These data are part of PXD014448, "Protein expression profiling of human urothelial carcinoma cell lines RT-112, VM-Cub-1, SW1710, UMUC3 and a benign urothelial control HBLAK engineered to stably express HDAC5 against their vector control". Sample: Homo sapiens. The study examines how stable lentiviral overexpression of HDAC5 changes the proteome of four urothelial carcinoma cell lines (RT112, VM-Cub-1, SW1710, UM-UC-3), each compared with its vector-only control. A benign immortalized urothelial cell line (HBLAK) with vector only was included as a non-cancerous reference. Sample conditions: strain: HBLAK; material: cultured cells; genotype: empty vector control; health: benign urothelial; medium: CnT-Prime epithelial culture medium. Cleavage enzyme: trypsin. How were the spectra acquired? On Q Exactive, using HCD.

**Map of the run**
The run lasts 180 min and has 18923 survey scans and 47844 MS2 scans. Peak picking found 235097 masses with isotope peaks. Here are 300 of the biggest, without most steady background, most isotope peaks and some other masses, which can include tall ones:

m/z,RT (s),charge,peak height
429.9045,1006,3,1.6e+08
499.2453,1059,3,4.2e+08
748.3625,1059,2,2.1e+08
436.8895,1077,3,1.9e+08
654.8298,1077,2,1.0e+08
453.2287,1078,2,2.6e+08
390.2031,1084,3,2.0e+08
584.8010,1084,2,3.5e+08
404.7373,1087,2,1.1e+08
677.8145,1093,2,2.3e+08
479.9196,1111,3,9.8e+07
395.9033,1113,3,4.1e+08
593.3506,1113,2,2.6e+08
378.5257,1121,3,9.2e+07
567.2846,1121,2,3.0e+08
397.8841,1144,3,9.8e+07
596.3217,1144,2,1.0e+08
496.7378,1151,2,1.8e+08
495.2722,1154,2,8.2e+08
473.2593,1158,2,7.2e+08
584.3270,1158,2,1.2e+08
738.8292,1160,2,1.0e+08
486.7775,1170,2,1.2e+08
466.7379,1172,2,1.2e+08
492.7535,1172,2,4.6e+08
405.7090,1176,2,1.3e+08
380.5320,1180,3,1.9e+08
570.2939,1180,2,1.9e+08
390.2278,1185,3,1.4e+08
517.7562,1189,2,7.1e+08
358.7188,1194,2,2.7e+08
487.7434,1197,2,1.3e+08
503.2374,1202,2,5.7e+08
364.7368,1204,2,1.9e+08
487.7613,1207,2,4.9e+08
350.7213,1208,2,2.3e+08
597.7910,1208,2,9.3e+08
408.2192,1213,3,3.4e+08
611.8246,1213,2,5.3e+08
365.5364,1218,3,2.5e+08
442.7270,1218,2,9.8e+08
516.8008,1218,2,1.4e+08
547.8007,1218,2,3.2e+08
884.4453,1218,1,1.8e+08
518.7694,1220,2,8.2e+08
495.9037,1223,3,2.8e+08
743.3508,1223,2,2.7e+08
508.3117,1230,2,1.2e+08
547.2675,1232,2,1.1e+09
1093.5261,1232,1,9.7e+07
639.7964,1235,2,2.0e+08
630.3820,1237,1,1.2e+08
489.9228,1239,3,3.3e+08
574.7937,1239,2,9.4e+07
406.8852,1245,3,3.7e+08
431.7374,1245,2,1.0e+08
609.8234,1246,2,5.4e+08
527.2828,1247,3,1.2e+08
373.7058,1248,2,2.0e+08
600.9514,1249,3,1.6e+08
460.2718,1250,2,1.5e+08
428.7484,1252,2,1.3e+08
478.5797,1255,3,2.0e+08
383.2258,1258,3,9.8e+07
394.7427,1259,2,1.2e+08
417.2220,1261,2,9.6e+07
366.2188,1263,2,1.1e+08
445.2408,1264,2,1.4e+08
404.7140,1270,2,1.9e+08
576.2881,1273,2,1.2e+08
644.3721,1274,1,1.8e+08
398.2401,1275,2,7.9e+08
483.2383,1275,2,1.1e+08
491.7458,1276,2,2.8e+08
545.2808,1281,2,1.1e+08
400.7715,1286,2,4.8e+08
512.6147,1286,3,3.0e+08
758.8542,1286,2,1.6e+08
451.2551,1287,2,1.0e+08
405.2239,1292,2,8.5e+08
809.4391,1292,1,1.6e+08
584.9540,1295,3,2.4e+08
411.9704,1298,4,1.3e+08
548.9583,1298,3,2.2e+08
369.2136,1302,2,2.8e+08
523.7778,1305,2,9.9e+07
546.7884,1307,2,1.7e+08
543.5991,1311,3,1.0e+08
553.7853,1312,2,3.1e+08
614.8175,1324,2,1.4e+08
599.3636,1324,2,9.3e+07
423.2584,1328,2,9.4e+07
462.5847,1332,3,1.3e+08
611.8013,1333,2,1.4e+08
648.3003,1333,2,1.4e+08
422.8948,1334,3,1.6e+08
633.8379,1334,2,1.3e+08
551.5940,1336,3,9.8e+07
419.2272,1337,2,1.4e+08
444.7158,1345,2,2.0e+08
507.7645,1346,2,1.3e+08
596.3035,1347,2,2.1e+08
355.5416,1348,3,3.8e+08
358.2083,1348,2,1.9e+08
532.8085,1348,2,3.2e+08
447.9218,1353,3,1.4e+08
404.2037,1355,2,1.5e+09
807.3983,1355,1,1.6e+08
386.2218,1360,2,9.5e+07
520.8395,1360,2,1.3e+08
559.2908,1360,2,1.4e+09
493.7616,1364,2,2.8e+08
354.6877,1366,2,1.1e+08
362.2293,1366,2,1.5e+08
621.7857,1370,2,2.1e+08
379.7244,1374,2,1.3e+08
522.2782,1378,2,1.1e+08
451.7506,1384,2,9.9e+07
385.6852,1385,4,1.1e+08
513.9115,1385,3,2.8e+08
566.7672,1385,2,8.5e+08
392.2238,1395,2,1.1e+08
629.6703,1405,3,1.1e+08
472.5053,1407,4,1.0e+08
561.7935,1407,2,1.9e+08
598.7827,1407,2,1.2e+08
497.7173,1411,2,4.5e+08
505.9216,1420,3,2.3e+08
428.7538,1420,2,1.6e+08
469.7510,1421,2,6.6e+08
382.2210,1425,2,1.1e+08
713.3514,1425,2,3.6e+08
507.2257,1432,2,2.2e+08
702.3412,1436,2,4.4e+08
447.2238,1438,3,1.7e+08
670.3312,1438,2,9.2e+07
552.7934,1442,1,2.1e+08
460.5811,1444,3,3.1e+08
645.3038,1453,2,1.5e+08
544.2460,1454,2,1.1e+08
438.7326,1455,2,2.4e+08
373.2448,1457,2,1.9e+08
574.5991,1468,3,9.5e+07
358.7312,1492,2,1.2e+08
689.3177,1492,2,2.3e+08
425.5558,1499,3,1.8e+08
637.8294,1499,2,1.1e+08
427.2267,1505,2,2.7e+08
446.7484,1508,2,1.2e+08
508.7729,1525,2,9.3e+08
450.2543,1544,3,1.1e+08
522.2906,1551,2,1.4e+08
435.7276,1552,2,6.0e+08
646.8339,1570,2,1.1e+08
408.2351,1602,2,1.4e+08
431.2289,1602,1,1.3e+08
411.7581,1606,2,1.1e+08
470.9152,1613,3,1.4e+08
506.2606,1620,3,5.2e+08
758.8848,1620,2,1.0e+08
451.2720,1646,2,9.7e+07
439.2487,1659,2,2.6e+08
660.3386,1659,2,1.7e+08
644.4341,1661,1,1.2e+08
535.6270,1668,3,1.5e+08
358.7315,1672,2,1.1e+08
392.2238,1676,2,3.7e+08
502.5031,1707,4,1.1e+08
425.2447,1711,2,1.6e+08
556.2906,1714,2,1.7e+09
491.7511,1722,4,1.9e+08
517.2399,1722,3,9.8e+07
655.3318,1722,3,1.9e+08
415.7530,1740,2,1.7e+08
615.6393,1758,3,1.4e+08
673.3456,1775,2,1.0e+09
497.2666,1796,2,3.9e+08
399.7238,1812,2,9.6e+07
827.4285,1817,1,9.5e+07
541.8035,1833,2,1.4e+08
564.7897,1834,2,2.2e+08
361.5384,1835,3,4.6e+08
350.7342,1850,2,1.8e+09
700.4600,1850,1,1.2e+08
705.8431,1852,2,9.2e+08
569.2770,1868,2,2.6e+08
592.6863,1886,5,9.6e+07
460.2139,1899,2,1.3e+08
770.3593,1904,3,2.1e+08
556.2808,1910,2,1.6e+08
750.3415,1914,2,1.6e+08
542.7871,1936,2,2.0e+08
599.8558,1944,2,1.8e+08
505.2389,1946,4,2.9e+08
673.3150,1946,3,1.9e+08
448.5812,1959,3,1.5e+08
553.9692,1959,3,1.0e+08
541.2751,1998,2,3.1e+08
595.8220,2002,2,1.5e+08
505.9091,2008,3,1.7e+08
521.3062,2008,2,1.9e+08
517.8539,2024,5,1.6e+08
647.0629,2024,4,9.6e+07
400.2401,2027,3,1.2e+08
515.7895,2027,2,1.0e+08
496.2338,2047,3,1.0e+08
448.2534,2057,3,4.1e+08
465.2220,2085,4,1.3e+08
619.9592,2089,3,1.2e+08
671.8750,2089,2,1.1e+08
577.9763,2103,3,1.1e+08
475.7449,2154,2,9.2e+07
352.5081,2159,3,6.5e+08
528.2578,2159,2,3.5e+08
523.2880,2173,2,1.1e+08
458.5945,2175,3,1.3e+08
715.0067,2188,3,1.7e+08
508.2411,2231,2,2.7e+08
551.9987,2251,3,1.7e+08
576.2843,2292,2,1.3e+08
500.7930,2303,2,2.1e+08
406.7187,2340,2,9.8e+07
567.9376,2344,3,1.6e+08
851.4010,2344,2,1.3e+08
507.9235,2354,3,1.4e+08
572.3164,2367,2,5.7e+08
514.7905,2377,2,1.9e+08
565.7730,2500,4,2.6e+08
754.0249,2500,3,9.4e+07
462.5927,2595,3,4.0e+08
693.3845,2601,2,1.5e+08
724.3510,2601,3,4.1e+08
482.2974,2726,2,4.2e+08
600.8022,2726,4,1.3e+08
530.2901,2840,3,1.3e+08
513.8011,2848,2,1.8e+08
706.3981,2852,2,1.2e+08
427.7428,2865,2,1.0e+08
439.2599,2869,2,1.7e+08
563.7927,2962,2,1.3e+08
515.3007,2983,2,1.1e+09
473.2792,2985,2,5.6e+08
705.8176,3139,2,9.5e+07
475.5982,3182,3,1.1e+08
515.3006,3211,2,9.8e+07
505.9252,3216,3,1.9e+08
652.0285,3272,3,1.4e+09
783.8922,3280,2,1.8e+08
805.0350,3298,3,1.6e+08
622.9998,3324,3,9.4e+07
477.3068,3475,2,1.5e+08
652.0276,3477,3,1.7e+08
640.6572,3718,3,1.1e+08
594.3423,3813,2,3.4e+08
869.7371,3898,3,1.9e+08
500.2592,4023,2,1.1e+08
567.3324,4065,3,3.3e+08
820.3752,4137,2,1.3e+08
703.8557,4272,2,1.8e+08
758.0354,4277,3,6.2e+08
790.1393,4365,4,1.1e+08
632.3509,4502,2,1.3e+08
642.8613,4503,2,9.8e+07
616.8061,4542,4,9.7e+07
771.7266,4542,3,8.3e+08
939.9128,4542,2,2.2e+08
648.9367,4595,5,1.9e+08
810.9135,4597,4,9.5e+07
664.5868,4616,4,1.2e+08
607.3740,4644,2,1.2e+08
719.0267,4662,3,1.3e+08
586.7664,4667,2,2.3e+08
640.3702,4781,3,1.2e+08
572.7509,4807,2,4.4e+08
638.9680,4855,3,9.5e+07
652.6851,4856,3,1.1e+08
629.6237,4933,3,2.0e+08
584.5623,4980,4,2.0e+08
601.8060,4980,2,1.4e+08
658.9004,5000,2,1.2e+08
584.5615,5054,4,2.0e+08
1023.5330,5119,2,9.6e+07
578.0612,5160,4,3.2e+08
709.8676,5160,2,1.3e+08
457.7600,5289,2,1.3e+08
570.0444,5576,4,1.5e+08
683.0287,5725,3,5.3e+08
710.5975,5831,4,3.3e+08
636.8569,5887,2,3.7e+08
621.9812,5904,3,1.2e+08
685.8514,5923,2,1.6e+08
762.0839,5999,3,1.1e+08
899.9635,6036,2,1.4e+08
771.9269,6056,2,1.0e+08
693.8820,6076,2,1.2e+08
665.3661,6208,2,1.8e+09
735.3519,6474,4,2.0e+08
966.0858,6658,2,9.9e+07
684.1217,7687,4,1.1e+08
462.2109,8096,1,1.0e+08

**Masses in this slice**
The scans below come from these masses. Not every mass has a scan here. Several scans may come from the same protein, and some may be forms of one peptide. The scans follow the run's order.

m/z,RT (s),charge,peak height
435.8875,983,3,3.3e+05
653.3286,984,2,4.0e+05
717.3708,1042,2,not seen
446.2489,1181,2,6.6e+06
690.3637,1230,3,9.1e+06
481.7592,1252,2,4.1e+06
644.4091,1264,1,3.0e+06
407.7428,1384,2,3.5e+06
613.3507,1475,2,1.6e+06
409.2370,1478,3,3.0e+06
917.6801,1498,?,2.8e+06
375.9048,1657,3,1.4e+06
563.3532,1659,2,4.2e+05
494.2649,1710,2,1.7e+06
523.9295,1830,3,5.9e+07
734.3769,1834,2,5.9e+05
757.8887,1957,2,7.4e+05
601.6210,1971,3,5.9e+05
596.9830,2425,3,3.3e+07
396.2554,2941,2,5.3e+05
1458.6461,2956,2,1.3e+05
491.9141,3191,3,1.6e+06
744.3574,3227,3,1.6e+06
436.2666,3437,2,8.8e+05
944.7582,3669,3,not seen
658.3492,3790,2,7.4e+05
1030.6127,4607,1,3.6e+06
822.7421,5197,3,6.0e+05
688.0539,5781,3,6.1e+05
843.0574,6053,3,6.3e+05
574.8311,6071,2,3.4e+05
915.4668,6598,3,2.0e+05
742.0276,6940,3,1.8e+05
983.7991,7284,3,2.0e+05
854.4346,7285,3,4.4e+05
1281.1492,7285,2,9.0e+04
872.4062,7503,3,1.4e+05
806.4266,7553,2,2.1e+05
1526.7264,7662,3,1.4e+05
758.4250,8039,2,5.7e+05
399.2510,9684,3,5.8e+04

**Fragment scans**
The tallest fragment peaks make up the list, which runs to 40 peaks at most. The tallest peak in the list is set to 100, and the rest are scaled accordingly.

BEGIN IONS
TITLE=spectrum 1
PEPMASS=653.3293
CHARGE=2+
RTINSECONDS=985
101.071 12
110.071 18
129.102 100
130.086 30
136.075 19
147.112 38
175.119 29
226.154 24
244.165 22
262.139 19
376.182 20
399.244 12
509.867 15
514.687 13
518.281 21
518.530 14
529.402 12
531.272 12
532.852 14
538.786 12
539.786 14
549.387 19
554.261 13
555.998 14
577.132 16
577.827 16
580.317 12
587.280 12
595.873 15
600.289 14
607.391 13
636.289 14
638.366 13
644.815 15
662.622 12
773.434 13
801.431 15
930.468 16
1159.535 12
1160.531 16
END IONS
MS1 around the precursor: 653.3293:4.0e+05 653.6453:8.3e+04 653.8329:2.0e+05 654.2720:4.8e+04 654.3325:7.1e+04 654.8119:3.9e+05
Labelled peaks: y1-H2O at 129.10, y1-NH3 at 130.09, immonium Y at 136.08, y1 at 147.11, y2 at 262.14, y3 at 376.18, b3 at 399.24, b6 at 638.37, precursor-NH3^2 at 644.82, a7 at 773.43, b7 at 801.43, b8 at 930.47, b10 at 1159.54, b10+i at 1160.53
Putative peptide: RKNPAAYENDK - 99%
Protein: Cytochrome b-c1 complex subunit 8 (UQCRQ, O14949)

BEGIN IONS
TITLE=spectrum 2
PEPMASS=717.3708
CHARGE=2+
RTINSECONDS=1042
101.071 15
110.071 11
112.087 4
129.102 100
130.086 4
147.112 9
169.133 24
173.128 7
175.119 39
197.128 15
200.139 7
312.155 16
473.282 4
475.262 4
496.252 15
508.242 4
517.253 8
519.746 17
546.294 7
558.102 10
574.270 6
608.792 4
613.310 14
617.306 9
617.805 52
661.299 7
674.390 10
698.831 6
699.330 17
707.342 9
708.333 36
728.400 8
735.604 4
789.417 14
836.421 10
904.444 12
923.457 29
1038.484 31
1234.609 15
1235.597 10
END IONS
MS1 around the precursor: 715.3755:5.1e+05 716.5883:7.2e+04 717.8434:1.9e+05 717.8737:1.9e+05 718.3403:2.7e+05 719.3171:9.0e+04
Labelled peaks: immonium R-NH3 at 112.09, PV-CO internal at 169.13, y1 at 175.12, PV internal at 197.13, b2 at 200.14, PVN[Deamidated] internal at 312.16, y4 at 496.25, y9^2 at 519.75, y11^2 at 617.81, y6 at 708.33, y7 at 836.42, y8 at 923.46, y9 at 1038.48, y11 at 1234.61
Putative peptide: AKPVN[Deamidated]SKPDSAYR - 98%
Protein: Fatty acid CoA ligase Acsl3 (ACSL3, O95573)

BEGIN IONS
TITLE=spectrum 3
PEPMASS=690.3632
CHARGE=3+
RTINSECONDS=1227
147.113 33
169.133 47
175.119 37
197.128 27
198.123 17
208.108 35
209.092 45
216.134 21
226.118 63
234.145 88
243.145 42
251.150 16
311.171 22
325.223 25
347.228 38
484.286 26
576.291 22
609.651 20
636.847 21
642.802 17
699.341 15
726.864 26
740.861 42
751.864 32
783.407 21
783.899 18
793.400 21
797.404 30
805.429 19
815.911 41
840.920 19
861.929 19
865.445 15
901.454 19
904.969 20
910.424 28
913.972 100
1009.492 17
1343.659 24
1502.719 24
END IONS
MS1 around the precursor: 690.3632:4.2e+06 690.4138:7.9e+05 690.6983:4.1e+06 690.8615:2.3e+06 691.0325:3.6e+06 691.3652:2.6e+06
Labelled peaks: nothing assigned
Putative peptide: none found

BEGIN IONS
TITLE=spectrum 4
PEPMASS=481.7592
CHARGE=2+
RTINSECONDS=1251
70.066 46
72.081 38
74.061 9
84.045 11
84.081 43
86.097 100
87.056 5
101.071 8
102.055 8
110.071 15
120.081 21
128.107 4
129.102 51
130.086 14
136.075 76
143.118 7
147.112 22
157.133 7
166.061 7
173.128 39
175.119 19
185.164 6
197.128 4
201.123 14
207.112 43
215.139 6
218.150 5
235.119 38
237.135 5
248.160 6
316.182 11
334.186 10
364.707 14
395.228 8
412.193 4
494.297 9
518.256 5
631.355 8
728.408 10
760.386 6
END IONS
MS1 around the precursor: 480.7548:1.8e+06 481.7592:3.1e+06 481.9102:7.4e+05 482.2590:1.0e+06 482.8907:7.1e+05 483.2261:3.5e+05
Labelled peaks: immonium P at 70.07, immonium V at 72.08, immonium T at 74.06, immonium K-NH3 at 84.08, immonium H at 110.07, immonium F at 120.08, y1-H2O at 129.10, y1-NH3 at 130.09, immonium Y at 136.08, y1 at 147.11, a2 at 207.11, PH internal at 235.12, HV internal at 237.14, y2 at 248.16, y5^2 at 316.18, PHV internal at 334.19, y6^2 at 364.71, y3 at 395.23, y4 at 494.30, y5 at 631.36, y6 at 728.41
Putative peptide: AYPHVFTK - 95%
Protein: Cytochrome b-c1 complex subunit 8 (UQCRQ, O14949)

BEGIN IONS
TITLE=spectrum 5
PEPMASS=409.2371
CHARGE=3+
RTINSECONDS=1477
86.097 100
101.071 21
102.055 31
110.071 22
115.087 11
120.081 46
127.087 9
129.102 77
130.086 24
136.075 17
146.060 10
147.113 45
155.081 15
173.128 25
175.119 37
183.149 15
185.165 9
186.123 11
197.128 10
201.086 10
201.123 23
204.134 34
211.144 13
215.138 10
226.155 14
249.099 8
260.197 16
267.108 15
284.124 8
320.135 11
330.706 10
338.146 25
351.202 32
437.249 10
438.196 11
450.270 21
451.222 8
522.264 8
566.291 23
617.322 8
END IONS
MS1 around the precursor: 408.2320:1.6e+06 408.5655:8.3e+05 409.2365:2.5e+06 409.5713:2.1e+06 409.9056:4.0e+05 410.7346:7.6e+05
Labelled peaks: immonium L/I at 86.10, immonium E at 102.06, immonium F at 120.08, PG-CO internal at 127.09, y1-H2O at 129.10, y1-NH3 at 130.09, y1 at 147.11, PG internal at 155.08, PL-CO internal at 183.15, y2-H2O at 186.12, y2 at 204.13, PL internal at 211.14, b2 at 226.16, PGE internal at 284.12, y6^2 at 330.71, y3 at 351.20, b5 at 437.25, PGPGE internal at 438.20, y4 at 450.27, b6 at 566.29
Putative peptide: KPGPGEPLVFGK - 99%
Protein: Branched-chain-amino-acid aminotransferase, mitochondrial (BCAT2, O15382)

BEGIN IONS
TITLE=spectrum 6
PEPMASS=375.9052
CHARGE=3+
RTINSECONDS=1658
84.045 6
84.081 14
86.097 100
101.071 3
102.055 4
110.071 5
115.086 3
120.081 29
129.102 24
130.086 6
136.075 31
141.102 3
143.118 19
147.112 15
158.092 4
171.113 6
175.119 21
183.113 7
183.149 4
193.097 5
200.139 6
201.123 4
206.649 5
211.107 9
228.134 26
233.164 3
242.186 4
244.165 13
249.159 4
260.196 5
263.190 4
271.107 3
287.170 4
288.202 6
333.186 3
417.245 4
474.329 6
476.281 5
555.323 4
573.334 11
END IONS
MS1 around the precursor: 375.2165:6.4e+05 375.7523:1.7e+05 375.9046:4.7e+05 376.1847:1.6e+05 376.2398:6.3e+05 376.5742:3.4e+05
Labelled peaks: immonium K-NH3 at 84.08, immonium L/I at 86.10, y1-NH3 at 158.09, y1 at 175.12, b2 at 242.19, y5^2 at 287.17, y2 at 288.20, y4 at 476.28, y5-H2O at 555.32, y5 at 573.33
Putative peptide: IKTPIPTSLR - 85%
Protein: Large ribosomal subunit protein uL14m (MRPL14, Q6P1L8)

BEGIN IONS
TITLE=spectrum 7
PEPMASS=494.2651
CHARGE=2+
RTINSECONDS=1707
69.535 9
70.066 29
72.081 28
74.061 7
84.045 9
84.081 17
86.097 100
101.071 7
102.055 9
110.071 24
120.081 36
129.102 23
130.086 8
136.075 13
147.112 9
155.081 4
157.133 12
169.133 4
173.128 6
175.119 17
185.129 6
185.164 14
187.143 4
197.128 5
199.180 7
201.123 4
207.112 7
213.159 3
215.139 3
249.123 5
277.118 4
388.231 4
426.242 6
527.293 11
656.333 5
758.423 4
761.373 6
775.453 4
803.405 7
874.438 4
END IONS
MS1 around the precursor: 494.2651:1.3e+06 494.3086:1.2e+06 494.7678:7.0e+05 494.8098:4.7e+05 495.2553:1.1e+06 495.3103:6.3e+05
Labelled peaks: immonium P at 70.07, immonium T at 74.06, immonium E-H2O at 84.05, immonium L/I at 86.10, immonium E at 102.06, immonium F at 120.08, GP internal at 155.08, a2 at 157.13, y1 at 175.12, b2 at 185.13, FE-CO internal at 249.12, FE internal at 277.12, y4 at 426.24, y5 at 527.29, y6 at 656.33, y7 at 803.41, y8 at 874.44
Putative peptide: LAFETGPPR - 99%
Protein: Neurogenic locus notch homolog protein 1 (NOTCH1, P46531)

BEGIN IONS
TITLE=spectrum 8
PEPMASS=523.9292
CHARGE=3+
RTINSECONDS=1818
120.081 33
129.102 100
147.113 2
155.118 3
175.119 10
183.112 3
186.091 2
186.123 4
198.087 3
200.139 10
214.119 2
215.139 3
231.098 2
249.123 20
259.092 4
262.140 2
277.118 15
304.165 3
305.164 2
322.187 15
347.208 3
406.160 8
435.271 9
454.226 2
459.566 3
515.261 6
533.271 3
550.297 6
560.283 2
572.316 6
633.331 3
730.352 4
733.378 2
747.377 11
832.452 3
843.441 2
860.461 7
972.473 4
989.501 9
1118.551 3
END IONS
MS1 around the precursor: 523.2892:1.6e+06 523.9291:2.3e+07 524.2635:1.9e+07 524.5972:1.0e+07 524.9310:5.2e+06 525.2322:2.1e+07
Labelled peaks: immonium F at 120.08, y1 at 175.12, b2-NH3 at 183.11, b2 at 200.14, y2-NH3 at 305.16, y2 at 322.19, b3 at 347.21, y3 at 435.27, b4-H2O at 515.26, b4 at 533.27, y4 at 550.30
Putative peptide: AKFE[Carbamidomethyl]ELNMDLFR - 35%; alternatively AKFEELNM[Carbamidomethyl]DLFR - 35%
Too few site-determining ions to place the modification firmly.
Protein: Endoplasmic reticulum chaperone BiP (HSPA5, P11021), if the peptide is right

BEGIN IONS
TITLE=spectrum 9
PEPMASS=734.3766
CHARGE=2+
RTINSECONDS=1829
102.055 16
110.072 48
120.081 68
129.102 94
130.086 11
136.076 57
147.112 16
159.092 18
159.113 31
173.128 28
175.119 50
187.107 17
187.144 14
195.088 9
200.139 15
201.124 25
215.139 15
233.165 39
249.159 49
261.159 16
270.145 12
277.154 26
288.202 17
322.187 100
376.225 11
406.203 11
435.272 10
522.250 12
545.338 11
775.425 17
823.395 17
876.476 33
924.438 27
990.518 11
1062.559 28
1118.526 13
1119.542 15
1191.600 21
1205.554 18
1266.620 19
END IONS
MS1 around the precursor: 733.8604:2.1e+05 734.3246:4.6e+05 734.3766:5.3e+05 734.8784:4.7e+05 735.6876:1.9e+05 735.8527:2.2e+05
Labelled peaks: immonium E at 102.06, immonium Y at 136.08, immonium W at 159.09, y1 at 175.12, a2 at 249.16, b2 at 277.15, y2 at 288.20, b3 at 406.20, y4 at 545.34, y6 at 775.43, y7 at 876.48, y8 at 1062.56, y9 at 1191.60
Putative peptide: LYEWTTEKELR - 99%
Protein: DNA damage-binding protein 1 (DDB1, Q16531)

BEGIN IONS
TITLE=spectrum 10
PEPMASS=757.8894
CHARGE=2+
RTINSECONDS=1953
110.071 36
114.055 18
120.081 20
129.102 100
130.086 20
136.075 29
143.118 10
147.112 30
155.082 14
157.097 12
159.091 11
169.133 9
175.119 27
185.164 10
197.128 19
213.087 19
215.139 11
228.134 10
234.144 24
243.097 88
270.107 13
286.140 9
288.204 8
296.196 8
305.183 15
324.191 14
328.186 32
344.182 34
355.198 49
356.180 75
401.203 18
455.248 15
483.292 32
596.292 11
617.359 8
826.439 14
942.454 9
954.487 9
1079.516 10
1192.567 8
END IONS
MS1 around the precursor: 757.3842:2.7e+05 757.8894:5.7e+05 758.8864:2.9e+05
Labelled peaks: y1-H2O at 129.10, y1-NH3 at 130.09, y1 at 147.11, a2 at 197.13, y2 at 234.14, a3 at 296.20, y3 at 305.18, b3 at 324.19, y11^2 at 596.29, y6 at 617.36
Putative peptide: [Gln->pyro-Glu]-QLVSDEDKAQLASK - 90%
Protein: Large ribosomal subunit protein uL3m (MRPL3, P09001)

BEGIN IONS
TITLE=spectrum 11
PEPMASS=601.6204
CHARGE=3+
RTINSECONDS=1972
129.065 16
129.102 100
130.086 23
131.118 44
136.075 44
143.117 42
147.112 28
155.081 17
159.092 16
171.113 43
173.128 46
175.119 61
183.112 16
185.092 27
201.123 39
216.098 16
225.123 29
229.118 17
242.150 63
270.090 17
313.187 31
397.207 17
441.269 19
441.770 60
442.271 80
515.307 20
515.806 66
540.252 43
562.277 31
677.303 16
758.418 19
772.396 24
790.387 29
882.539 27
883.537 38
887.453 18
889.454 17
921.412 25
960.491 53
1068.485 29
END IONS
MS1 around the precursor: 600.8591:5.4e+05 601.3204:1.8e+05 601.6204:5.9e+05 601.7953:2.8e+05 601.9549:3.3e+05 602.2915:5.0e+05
Labelled peaks: immonium Y at 136.08, y1 at 175.12, b2-NH3 at 225.12, b2 at 242.15, y8 at 921.41, y9 at 1068.49
Putative peptide: LQSSFTAFANSHYSSR - 90%
Protein: Sortilin-related receptor (SORL1, Q92673)

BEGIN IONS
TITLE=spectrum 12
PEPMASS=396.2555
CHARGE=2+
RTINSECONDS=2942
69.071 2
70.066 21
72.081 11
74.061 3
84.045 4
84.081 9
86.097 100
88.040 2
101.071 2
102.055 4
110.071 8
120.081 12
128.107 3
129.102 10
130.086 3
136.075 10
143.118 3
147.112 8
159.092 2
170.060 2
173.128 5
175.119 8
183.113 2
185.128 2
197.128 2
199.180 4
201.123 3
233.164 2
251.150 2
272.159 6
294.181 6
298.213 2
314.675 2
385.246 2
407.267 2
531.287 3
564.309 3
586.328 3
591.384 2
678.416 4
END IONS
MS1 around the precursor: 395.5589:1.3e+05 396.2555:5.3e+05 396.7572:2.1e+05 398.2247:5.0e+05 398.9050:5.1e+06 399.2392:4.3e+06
Labelled peaks: immonium K-NH3 at 84.08, immonium L/I at 86.10, immonium F at 120.08, y1-H2O at 129.10, y1-NH3 at 130.09, y1 at 147.11, a2 at 173.13, b2-H2O at 183.11, AL internal at 185.13, b2 at 201.12, b3 at 272.16, y2 at 294.18, ALL internal at 298.21, b4 at 385.25, y3 at 407.27, y5 at 591.38, y6 at 678.42
Putative peptide: LSALLFK - 50%; alternatively LSAILFK - 50%
I/L variants: identical fragment masses.
Protein: Nucleosome-remodeling factor subunit BPTF (BPTF, Q12830) (or a close relative)

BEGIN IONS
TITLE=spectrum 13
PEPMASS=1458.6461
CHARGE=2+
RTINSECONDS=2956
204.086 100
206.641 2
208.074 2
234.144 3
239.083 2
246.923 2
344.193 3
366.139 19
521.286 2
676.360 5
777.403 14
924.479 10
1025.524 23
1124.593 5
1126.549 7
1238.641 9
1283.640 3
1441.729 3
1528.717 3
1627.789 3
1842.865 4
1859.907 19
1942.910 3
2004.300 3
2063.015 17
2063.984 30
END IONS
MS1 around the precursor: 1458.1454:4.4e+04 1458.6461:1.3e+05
Labelled peaks: nothing assigned
Putative peptide: unidentified

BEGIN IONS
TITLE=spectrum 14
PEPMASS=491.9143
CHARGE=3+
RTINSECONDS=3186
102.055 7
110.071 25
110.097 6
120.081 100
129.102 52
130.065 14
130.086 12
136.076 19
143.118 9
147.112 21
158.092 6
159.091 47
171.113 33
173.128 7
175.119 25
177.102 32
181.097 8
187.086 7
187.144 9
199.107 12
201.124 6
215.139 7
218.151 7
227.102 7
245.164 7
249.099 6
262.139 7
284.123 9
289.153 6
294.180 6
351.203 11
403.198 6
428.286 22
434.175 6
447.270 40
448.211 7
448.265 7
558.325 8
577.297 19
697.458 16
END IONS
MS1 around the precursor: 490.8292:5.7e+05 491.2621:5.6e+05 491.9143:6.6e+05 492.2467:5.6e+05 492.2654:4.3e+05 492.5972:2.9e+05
Labelled peaks: immonium E at 102.06, immonium H at 110.07, immonium F at 120.08, y1-H2O at 129.10, y1-NH3 at 130.09, y1 at 147.11, immonium W at 159.09, b2-NH3 at 249.10, PEG internal at 284.12, y5^2 at 289.15, y2 at 294.18, y3 at 351.20, b4-NH3 at 434.18, y5 at 577.30
Putative peptide: QHGQLWFPEGFK - 90%
Protein: Neurogenic locus notch homolog protein 1 (NOTCH1, P46531)

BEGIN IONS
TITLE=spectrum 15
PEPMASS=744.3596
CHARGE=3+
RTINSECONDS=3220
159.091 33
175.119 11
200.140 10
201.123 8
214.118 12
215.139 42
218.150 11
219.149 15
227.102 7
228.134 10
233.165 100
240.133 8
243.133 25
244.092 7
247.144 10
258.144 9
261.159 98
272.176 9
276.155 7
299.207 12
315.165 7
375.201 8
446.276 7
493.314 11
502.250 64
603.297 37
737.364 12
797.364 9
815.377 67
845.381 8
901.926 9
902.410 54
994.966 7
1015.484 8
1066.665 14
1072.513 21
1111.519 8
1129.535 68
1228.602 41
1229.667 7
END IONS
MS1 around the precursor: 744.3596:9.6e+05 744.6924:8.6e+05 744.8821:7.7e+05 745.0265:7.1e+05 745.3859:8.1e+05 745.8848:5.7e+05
Labelled peaks: immonium W at 159.09, y2-H2O at 200.14, y2-NH3 at 201.12, a2 at 215.14, y2 at 218.15, b2 at 243.13, y4 at 493.31, y12^2 at 737.36, y14^2 at 845.38, y15^2 at 901.93, y16^2 at 994.97
Putative peptide: IEWLESH[Carbamidomethyl]QDADIEDFKAK - 25%
Protein: Endoplasmic reticulum chaperone BiP (HSPA5, P11021), if the peptide is right

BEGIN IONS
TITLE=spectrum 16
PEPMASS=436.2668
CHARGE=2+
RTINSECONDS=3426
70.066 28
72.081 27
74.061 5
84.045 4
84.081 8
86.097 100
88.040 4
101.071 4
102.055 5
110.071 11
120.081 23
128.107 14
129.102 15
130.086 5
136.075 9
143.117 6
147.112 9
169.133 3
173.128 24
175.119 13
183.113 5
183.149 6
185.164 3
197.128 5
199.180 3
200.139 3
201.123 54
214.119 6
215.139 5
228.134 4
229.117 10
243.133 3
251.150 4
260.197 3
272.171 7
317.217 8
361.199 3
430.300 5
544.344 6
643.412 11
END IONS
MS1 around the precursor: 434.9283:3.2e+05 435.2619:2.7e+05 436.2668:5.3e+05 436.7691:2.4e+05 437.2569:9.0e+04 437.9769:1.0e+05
Labelled peaks: immonium V at 72.08, immonium K-NH3 at 84.08, immonium L/I at 86.10, a1 at 88.04, y1-H2O at 129.10, y1-NH3 at 130.09, y1 at 147.11, NI-CO internal at 200.14, a2 at 201.12, VN internal at 214.12, NI internal at 228.13, b2 at 229.12, y2 at 260.20, y3 at 317.22, y4 at 430.30, y5 at 544.34, y6 at 643.41
Putative peptide: DLVNIGLK - 99%
Protein: Transmembrane protein 43 (TMEM43, Q9BTV4)

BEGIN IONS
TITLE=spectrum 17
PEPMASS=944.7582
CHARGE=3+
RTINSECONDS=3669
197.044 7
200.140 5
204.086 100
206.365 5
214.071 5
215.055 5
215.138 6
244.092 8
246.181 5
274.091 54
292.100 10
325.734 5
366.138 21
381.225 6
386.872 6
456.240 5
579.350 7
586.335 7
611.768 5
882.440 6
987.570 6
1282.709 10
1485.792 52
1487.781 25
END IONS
Labelled peaks: nothing assigned
Putative peptide: unidentified

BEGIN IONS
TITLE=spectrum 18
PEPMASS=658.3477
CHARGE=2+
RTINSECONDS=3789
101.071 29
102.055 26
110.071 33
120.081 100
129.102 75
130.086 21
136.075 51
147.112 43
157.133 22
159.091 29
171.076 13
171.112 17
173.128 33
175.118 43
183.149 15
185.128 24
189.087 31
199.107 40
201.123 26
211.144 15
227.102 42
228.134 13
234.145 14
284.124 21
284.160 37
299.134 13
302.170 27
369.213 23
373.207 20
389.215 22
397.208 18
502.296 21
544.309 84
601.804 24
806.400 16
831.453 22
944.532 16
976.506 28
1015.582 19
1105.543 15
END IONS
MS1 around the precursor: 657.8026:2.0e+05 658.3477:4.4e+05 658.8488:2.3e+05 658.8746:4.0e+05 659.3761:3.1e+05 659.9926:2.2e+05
Labelled peaks: immonium E at 102.06, immonium F at 120.08, y1-H2O at 129.10, y1-NH3 at 130.09, y1 at 147.11, a2 at 183.15, b2 at 211.14, PEG internal at 284.12, PSN internal at 299.13, a4 at 369.21, b4 at 397.21, y5 at 544.31, y11^2 at 601.80, y7 at 806.40, y9 at 976.51, y10 at 1105.54
Putative peptide: IPEGLFDPSNVK - 99%
Protein: Actin-like protein 6A (ACTL6A, O96019) (or a close relative)

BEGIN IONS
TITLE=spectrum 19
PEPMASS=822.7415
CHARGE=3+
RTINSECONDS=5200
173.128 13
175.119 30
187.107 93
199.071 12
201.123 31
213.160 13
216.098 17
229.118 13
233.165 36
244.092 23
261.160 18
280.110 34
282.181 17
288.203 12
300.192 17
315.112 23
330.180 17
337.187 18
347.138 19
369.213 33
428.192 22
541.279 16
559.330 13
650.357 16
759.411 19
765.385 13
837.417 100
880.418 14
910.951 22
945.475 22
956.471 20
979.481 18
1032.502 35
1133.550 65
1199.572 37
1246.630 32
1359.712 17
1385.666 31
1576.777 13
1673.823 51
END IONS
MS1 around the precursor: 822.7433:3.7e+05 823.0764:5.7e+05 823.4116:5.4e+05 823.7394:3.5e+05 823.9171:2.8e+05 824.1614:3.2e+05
Labelled peaks: LS-CO internal at 173.13, b2 at 187.11, LS internal at 201.12, VL internal at 213.16, b3-H2O at 282.18, b3 at 300.19, PGC[Carbamidomethyl] internal at 315.11, SVC[Carbamidomethyl] internal at 347.14, b4-H2O at 369.21, PGC[Carbamidomethyl]L internal at 428.19, PGC[Carbamidomethyl]LL internal at 541.28, y4 at 559.33, y6 at 759.41, y15^2 at 837.42, y16^2 at 910.95, y8 at 945.48, y9 at 1032.50, y10 at 1133.55, y11 at 1246.63, y12 at 1359.71, y14 at 1576.78, y15 at 1673.82
Putative peptide: SVLSVC[Carbamidomethyl]FPGC[Carbamidomethyl]LLTSGEAEQQRK - 99%
Protein: Guanine nucleotide-binding protein subunit alpha-13 (GNA13, Q14344)

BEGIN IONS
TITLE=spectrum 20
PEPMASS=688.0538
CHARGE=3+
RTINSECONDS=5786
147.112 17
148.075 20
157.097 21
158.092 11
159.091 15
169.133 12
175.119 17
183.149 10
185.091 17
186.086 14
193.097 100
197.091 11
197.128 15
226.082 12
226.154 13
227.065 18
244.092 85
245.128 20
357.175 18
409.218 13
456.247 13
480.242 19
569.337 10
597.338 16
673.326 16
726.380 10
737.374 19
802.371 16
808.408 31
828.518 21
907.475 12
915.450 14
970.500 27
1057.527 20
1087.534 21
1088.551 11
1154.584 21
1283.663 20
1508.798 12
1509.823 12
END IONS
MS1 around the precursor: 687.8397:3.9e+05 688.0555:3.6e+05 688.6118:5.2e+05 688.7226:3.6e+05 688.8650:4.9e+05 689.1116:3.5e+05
Labelled peaks: y1 at 147.11, immonium W at 159.09, b4 at 409.22, y11-H2O^2 at 569.34, b7 at 737.37, b8 at 808.41, y8 at 828.52, b9 at 907.48
Putative peptide: SALHWAAAVNNVDAAVVLLK - 90%
Protein: Neurogenic locus notch homolog protein 1 (NOTCH1, P46531)

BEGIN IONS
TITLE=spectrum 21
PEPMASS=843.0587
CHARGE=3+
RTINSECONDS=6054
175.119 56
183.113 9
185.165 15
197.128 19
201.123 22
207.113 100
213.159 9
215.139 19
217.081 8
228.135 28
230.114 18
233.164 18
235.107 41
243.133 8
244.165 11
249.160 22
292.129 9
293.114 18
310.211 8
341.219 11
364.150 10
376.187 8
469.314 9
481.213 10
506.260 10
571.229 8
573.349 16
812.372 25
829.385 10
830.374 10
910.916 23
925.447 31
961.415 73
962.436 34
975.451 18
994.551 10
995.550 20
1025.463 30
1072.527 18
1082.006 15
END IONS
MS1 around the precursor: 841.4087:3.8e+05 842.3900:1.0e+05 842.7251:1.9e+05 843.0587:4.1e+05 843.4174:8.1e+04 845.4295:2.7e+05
Labelled peaks: y1 at 175.12, a2 at 207.11, b2 at 235.11, b3 at 364.15, LTQY internal at 506.26, y4 at 573.35, y12^2 at 829.39, y13^2 at 910.92, y15^2 at 1025.46, y16^2 at 1082.01
Putative peptide: AYELTQYYFYEYGFDELRR as its M+1 isotope - 90%
Protein: Protein TASOR (TASOR, Q9UK61)

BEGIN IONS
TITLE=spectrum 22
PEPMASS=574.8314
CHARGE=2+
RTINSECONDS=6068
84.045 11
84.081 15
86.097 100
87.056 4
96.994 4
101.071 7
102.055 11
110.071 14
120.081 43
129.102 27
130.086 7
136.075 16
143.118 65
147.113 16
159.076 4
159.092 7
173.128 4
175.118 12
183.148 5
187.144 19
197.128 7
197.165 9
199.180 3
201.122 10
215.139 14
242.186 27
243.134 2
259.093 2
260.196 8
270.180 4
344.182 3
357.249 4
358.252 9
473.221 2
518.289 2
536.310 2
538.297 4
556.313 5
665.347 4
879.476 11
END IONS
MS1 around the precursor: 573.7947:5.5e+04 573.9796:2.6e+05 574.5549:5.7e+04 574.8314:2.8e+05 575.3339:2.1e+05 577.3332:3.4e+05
Labelled peaks: immonium E-H2O at 84.05, immonium K-NH3 at 84.08, immonium L/I at 86.10, immonium E at 102.06, immonium F at 120.08, y1-H2O at 129.10, y1-NH3 at 130.09, a1 at 143.12, y1 at 147.11, VT-CO internal at 173.13, TL-CO internal at 187.14, TL-H2O internal at 197.13, VT internal at 201.12, TL internal at 215.14, a2 at 242.19, LE internal at 243.13, EE internal at 259.09, y2 at 260.20, b2 at 270.18, TLE internal at 344.18, TLEE internal at 473.22, y4-H2O at 518.29, y4 at 536.31, y5 at 665.35, y7 at 879.48
Putative peptide: [Carbamidomethyl]-LVTLEEFLK - 75%
Protein: Nucleobindin-2 (NUCB2, P80303), if the peptide is right

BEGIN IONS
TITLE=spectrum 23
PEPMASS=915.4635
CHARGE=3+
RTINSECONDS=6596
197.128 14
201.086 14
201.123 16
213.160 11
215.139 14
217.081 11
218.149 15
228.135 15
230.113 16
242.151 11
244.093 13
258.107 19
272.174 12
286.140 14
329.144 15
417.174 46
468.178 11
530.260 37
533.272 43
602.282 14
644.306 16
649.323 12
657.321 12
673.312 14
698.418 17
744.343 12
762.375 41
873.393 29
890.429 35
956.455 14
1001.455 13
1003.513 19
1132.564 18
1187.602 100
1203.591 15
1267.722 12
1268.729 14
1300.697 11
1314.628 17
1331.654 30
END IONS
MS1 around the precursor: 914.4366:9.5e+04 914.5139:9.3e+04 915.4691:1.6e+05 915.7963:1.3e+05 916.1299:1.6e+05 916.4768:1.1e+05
Labelled peaks: AE internal at 201.09, y2-NH3 at 201.12, LV internal at 213.16, TD internal at 217.08, y2 at 218.15, VQ internal at 228.14, QT internal at 230.11, QL internal at 242.15, DQ internal at 244.09, EQ internal at 258.11, AEQ internal at 329.14, y4 at 533.27, b6 at 602.28, y5-NH3 at 644.31, y11-H2O^2 at 657.32, b7 at 673.31, b8 at 744.34, y6 at 762.38, b9 at 873.39, y7 at 890.43, b10 at 1001.46, y8 at 1003.51, y9 at 1132.56, y10 at 1203.59, b13 at 1314.63, y11 at 1331.65
Putative peptide: VSTDQAAAEQLSLVQAELQTQWEAK - 99%
Protein: FK506-binding protein 15 (FKBP15, Q5T1M5)

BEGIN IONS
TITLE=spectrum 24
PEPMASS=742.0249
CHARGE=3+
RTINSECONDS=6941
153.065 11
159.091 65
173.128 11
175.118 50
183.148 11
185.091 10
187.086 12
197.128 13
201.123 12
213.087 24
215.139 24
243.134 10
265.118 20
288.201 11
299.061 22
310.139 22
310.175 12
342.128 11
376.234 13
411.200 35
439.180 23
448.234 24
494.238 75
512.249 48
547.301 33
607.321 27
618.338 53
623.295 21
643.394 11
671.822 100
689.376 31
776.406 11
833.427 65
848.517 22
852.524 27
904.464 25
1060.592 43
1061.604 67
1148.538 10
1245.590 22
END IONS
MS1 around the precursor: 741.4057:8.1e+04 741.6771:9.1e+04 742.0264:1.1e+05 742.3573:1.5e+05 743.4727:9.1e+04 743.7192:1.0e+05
Labelled peaks: immonium W at 159.09, y1 at 175.12, PD-CO internal at 185.09, a2 at 197.13, PD internal at 213.09, TL internal at 215.14, LE internal at 243.13, y2 at 288.20, PPD internal at 310.14, PDE internal at 342.13, b3 at 411.20, PPDE internal at 439.18, y3 at 448.23, b4-H2O at 494.24, b4 at 512.25, y4 at 547.30, b5-H2O at 607.32, y5 at 618.34, y12^2 at 623.30, y13^2 at 671.82, y6 at 689.38, y7 at 776.41, y8 at 833.43, y9 at 904.46, y11 at 1148.54, y12 at 1245.59
Putative peptide: [Gln->pyro-Glu]-QIWTLEQPPDEAGSAAVC[Carbamidomethyl]LR - 99%
Protein: Fascin (FSCN1, Q16658)

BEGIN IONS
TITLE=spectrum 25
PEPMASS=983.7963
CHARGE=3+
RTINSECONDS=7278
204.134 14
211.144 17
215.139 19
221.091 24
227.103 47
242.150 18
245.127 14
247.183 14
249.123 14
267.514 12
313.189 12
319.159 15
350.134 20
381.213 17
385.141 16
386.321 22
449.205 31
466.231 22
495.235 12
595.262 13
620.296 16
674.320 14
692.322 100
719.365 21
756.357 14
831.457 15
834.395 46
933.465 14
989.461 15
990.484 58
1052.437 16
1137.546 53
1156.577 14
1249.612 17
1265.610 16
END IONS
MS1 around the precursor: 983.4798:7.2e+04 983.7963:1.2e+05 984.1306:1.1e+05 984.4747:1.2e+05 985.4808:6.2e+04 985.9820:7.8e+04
Labelled peaks: b4-H2O at 385.14, y5 at 620.30, y6 at 719.37, y7 at 834.40, y8 at 933.47, y9 at 990.48, y10 at 1137.55, y11 at 1265.61
Putative peptide: GSEESPPC[Carbamidomethyl]EILSGDIIQFGVDVTENTR - 90%
Protein: Sarcolemmal membrane-associated protein (SLMAP, Q14BN4)

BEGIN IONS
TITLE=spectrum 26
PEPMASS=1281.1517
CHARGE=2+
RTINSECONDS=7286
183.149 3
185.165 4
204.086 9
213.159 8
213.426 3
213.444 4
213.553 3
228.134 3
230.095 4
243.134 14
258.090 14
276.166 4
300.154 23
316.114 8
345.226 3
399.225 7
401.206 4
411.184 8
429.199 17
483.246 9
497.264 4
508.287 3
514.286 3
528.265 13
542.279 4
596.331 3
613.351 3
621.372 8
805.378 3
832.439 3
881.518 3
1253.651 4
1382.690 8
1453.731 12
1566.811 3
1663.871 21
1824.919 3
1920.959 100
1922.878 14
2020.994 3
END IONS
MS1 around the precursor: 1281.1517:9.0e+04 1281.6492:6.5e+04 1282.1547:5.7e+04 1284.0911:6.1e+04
Labelled peaks: LV-CO internal at 185.17, LV internal at 213.16, PC[Carbamidomethyl]-CO internal at 230.10, b2 at 243.13, PC[Carbamidomethyl] internal at 258.09, b3 at 300.15, EGE internal at 316.11, y3 at 345.23, GELV internal at 399.23, a4 at 401.21, b4-H2O at 411.18, b4 at 429.20, y4 at 508.29, a5 at 514.29, b5 at 542.28, y5 at 621.37, y14^2 at 832.44, y7 at 881.52, y10 at 1253.65, y11 at 1382.69, y12 at 1453.73, y13 at 1566.81, y14 at 1663.87, y16 at 1920.96
Putative peptide: LEGELVPC[Carbamidomethyl]PLAEENEFILYAVR - 99%
Protein: Sortilin-related receptor (SORL1, Q92673)

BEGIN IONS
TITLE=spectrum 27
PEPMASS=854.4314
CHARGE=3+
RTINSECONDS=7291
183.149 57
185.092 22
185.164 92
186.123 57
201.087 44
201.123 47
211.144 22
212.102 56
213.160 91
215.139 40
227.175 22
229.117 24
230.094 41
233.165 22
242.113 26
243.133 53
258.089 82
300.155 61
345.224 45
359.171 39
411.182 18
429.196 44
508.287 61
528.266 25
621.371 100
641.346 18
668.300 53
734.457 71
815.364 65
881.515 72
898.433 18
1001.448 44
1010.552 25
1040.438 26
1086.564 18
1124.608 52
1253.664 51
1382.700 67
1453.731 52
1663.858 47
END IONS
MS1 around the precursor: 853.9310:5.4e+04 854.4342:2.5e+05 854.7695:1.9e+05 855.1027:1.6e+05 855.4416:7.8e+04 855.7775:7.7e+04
The same neutral mass as scan 26, in a different charge state and at about the same time. Recurring here: scan 26's y3, y4, y5, y7, y10, y11, y12 and y14.
Labelled peaks: PL-CO internal at 183.15, LV-CO internal at 185.16, AE internal at 201.09, PL internal at 211.14, LV internal at 213.16, a2 at 215.14, IL internal at 227.18, PC[Carbamidomethyl]-CO internal at 230.09, b2 at 243.13, PC[Carbamidomethyl] internal at 258.09, b3 at 300.16, y3 at 345.22, b4-H2O at 411.18, b4 at 429.20, y4 at 508.29, y5 at 621.37, b6 at 641.35, y6 at 734.46, y7 at 881.52, b8 at 898.43, y8 at 1010.55, y9 at 1124.61, y10 at 1253.66, y11 at 1382.70, y12 at 1453.73, y14 at 1663.86
Putative peptide: LEGELVPC[Carbamidomethyl]PLAEENEFILYAVR - 90%
Protein: Sortilin-related receptor (SORL1, Q92673)

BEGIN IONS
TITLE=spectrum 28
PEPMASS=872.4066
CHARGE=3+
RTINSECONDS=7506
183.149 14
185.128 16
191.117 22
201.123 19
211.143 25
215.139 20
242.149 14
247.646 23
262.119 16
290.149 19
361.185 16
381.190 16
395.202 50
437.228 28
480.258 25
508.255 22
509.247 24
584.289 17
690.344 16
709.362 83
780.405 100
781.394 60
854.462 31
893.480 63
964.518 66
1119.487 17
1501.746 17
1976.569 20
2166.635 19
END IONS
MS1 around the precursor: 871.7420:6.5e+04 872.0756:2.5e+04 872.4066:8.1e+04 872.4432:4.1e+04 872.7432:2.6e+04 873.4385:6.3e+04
Labelled peaks: AI internal at 185.13, VT internal at 201.12, b3 at 262.12, y3 at 395.20, a5 at 480.26, b5 at 508.26, y4 at 509.25, y6 at 709.36, y7 at 780.41, y8 at 893.48, y9 at 964.52
Putative peptide: GFGFVTMTNYDEAAM[Oxidation]AIASLNGYR - 55%; alternatively GFGFVTM[Oxidation]TNYDEAAMAIASLNGYR - 30%
Too few site-determining ions to place the modification firmly.
Protein: ELAV-like protein 4 (ELAVL4, P26378) (or a close relative)

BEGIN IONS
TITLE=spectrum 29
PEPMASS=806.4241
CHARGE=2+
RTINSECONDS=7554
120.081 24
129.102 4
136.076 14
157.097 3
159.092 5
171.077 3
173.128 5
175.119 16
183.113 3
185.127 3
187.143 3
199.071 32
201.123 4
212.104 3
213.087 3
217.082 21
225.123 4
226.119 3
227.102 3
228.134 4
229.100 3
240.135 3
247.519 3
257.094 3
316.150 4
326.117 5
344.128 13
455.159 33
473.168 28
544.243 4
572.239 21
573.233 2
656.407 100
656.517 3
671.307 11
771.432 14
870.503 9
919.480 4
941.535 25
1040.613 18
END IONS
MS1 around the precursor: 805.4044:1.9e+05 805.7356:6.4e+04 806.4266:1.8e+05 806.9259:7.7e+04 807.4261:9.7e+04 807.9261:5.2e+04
Labelled peaks: LS-CO internal at 173.13, y1 at 175.12, LS-H2O internal at 183.11, LA internal at 185.13, SE-H2O internal at 199.07, LS internal at 201.12, DP internal at 213.09, SE internal at 217.08, a2 at 229.10, b2 at 257.09, SEV internal at 316.15, b3-H2O at 326.12, b3 at 344.13, b4-H2O at 455.16, b4 at 473.17, a5 at 544.24, b5 at 572.24, y6 at 656.41, b6 at 671.31, y7 at 771.43, y8 at 870.50, y9 at 941.54, y10 at 1040.61
Putative peptide: C[Pyro-carbamidomethyl]LSEVVAVDPSILAR - 75%
Protein: Nipped-B-like protein (NIPBL, Q6KC79), if the peptide is right

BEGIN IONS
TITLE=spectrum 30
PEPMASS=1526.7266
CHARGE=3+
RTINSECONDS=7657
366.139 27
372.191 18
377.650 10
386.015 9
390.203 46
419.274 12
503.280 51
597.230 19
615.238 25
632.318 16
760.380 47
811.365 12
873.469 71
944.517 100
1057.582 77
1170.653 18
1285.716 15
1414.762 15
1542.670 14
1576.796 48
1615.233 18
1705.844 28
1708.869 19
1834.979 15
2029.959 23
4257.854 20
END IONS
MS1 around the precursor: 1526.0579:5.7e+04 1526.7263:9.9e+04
Labelled peaks: b3-H2O at 372.19, b3 at 390.20, y4 at 503.28, PDSWE internal at 615.24, y5 at 632.32, y6 at 760.38, y7 at 873.47, y8 at 944.52, y9 at 1057.58, y10 at 1170.65, y13 at 1576.80, y14 at 1705.84
Putative peptide: EFLEPDSWETLDQQQFFTEEELKEYENIIALQENELK as its M+3 isotope - 80%
Protein: Nucleobindin-2 (NUCB2, P80303), if the peptide is right

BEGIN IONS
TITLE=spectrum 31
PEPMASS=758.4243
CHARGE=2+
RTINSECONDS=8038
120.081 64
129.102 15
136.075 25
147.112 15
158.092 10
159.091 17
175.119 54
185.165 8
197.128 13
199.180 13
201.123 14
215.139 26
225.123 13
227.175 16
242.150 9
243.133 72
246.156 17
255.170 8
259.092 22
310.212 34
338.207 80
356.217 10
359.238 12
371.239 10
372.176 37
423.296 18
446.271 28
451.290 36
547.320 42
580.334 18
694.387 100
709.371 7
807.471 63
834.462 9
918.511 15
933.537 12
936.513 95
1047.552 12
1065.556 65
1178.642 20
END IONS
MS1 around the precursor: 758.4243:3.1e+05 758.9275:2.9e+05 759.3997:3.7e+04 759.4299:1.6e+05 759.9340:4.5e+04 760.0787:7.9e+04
Labelled peaks: immonium F at 120.08, y1-NH3 at 158.09, y1 at 175.12, a2 at 197.13, LI-CO internal at 199.18, SL internal at 201.12, LE-CO internal at 215.14, b2 at 225.12, LI internal at 227.18, LE internal at 243.13, y2 at 246.16, EE internal at 259.09, a3 at 310.21, b3 at 338.21, ILE internal at 356.22, y3 at 359.24, LEE internal at 372.18, a4 at 423.30, y4 at 446.27, b4 at 451.29, y5 at 547.32, b5 at 580.33, y6 at 694.39, b6 at 709.37, y7 at 807.47, y8-H2O at 918.51, y8 at 936.51, y9-H2O at 1047.55, y9 at 1065.56, y10 at 1178.64
Putative peptide: [Gln->pyro-Glu]-QLILEEIFTSLAR - 99%
Protein: Nipped-B-like protein (NIPBL, Q6KC79)

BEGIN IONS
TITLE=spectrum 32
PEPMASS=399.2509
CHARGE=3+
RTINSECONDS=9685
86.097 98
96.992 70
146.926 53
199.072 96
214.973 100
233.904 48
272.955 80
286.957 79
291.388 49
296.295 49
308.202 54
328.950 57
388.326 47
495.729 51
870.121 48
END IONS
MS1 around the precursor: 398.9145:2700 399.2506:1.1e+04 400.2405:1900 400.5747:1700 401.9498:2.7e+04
Labelled peaks: immonium L/I at 86.10, y5^2 at 308.20
Putative peptide: IQPEILELIK - 60%
Protein: Engulfment and cell motility protein 1 (ELMO1, Q92556) (or a close relative), if the peptide is right

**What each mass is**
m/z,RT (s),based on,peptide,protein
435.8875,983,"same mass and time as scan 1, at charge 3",RKNPAAYENDK,UQCRQ
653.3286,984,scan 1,RKNPAAYENDK,UQCRQ
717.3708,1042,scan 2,AKPVN[Deamidated]SKPDSAYR,ACSL3
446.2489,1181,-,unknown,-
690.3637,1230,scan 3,unknown,-
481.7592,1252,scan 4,AYPHVFTK,UQCRQ
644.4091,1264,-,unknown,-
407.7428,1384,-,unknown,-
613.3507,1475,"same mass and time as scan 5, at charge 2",KPGPGEPLVFGK,BCAT2
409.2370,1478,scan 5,KPGPGEPLVFGK,BCAT2
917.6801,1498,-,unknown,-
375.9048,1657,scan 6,IKTPIPTSLR,MRPL14
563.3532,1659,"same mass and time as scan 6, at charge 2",IKTPIPTSLR,MRPL14
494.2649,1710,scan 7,LAFETGPPR,NOTCH1
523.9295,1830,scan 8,AKFE[Carbamidomethyl]ELNMDLFR (only a guess),"HSPA5, if the peptide is right"
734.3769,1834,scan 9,LYEWTTEKELR,DDB1
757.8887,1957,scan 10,[Gln->pyro-Glu]-QLVSDEDKAQLASK,MRPL3
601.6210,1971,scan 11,LQSSFTAFANSHYSSR,SORL1
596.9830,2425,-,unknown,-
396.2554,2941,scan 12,LSALLFK (I or L uncertain),BPTF (or a close relative)
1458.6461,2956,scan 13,unknown,-
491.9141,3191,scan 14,QHGQLWFPEGFK,NOTCH1
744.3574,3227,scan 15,IEWLESH[Carbamidomethyl]QDADIEDFKAK (only a guess),"HSPA5, if the peptide is right"
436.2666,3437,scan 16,DLVNIGLK,TMEM43
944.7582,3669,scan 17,unknown,-
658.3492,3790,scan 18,IPEGLFDPSNVK,ACTL6A (or a close relative)
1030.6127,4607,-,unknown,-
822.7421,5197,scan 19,SVLSVC[Carbamidomethyl]FPGC[Carbamidomethyl]LLTSGEAEQQRK,GNA13
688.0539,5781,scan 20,SALHWAAAVNNVDAAVVLLK,NOTCH1
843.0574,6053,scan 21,AYELTQYYFYEYGFDELRR as its M+1 isotope,TASOR
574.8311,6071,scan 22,[Carbamidomethyl]-LVTLEEFLK (uncertain),"NUCB2, if the peptide is right"
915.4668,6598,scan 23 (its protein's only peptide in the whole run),VSTDQAAAEQLSLVQAELQTQWEAK,FKBP15 (rests on one peptide)
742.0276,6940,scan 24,[Gln->pyro-Glu]-QIWTLEQPPDEAGSAAVC[Carbamidomethyl]LR,FSCN1
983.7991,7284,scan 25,GSEESPPC[Carbamidomethyl]EILSGDIIQFGVDVTENTR,SLMAP
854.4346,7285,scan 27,LEGELVPC[Carbamidomethyl]PLAEENEFILYAVR,SORL1
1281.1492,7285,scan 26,LEGELVPC[Carbamidomethyl]PLAEENEFILYAVR,SORL1
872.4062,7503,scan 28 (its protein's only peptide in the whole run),GFGFVTMTNYDEAAM[Oxidation]AIASLNGYR (site uncertain),ELAVL4 (or a close relative) (rests on one peptide)
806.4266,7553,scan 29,C[Pyro-carbamidomethyl]LSEVVAVDPSILAR (uncertain),"NIPBL, if the peptide is right"
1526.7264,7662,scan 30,EFLEPDSWETLDQQQFFTEEELKEYENIIALQENELK as its M+3 isotope (uncertain),"NUCB2, if the peptide is right"
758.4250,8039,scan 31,[Gln->pyro-Glu]-QLILEEIFTSLAR,NIPBL
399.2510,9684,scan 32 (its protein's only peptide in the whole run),IQPEILELIK (uncertain),"ELMO1 (or a close relative), if the peptide is right (rests on one peptide)"

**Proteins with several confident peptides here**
- Scans 1 and 4: 2 peptides of Cytochrome b-c1 complex subunit 8 (UQCRQ, O14949). These scans cover residues 26-33 and 72-82 of its 82 residues.
- Scans 7, 14 and 20: 3 peptides of Neurogenic locus notch homolog protein 1 (NOTCH1, P46531). These scans cover residues 1763-1774, 2030-2049 and 2264-2272 of its 2555 residues.
- Scans 11, 26 and 27: 2 peptides of Sortilin-related receptor (SORL1, Q92673). These scans cover residues 745-766 and 2165-2180 of its 2214 residues.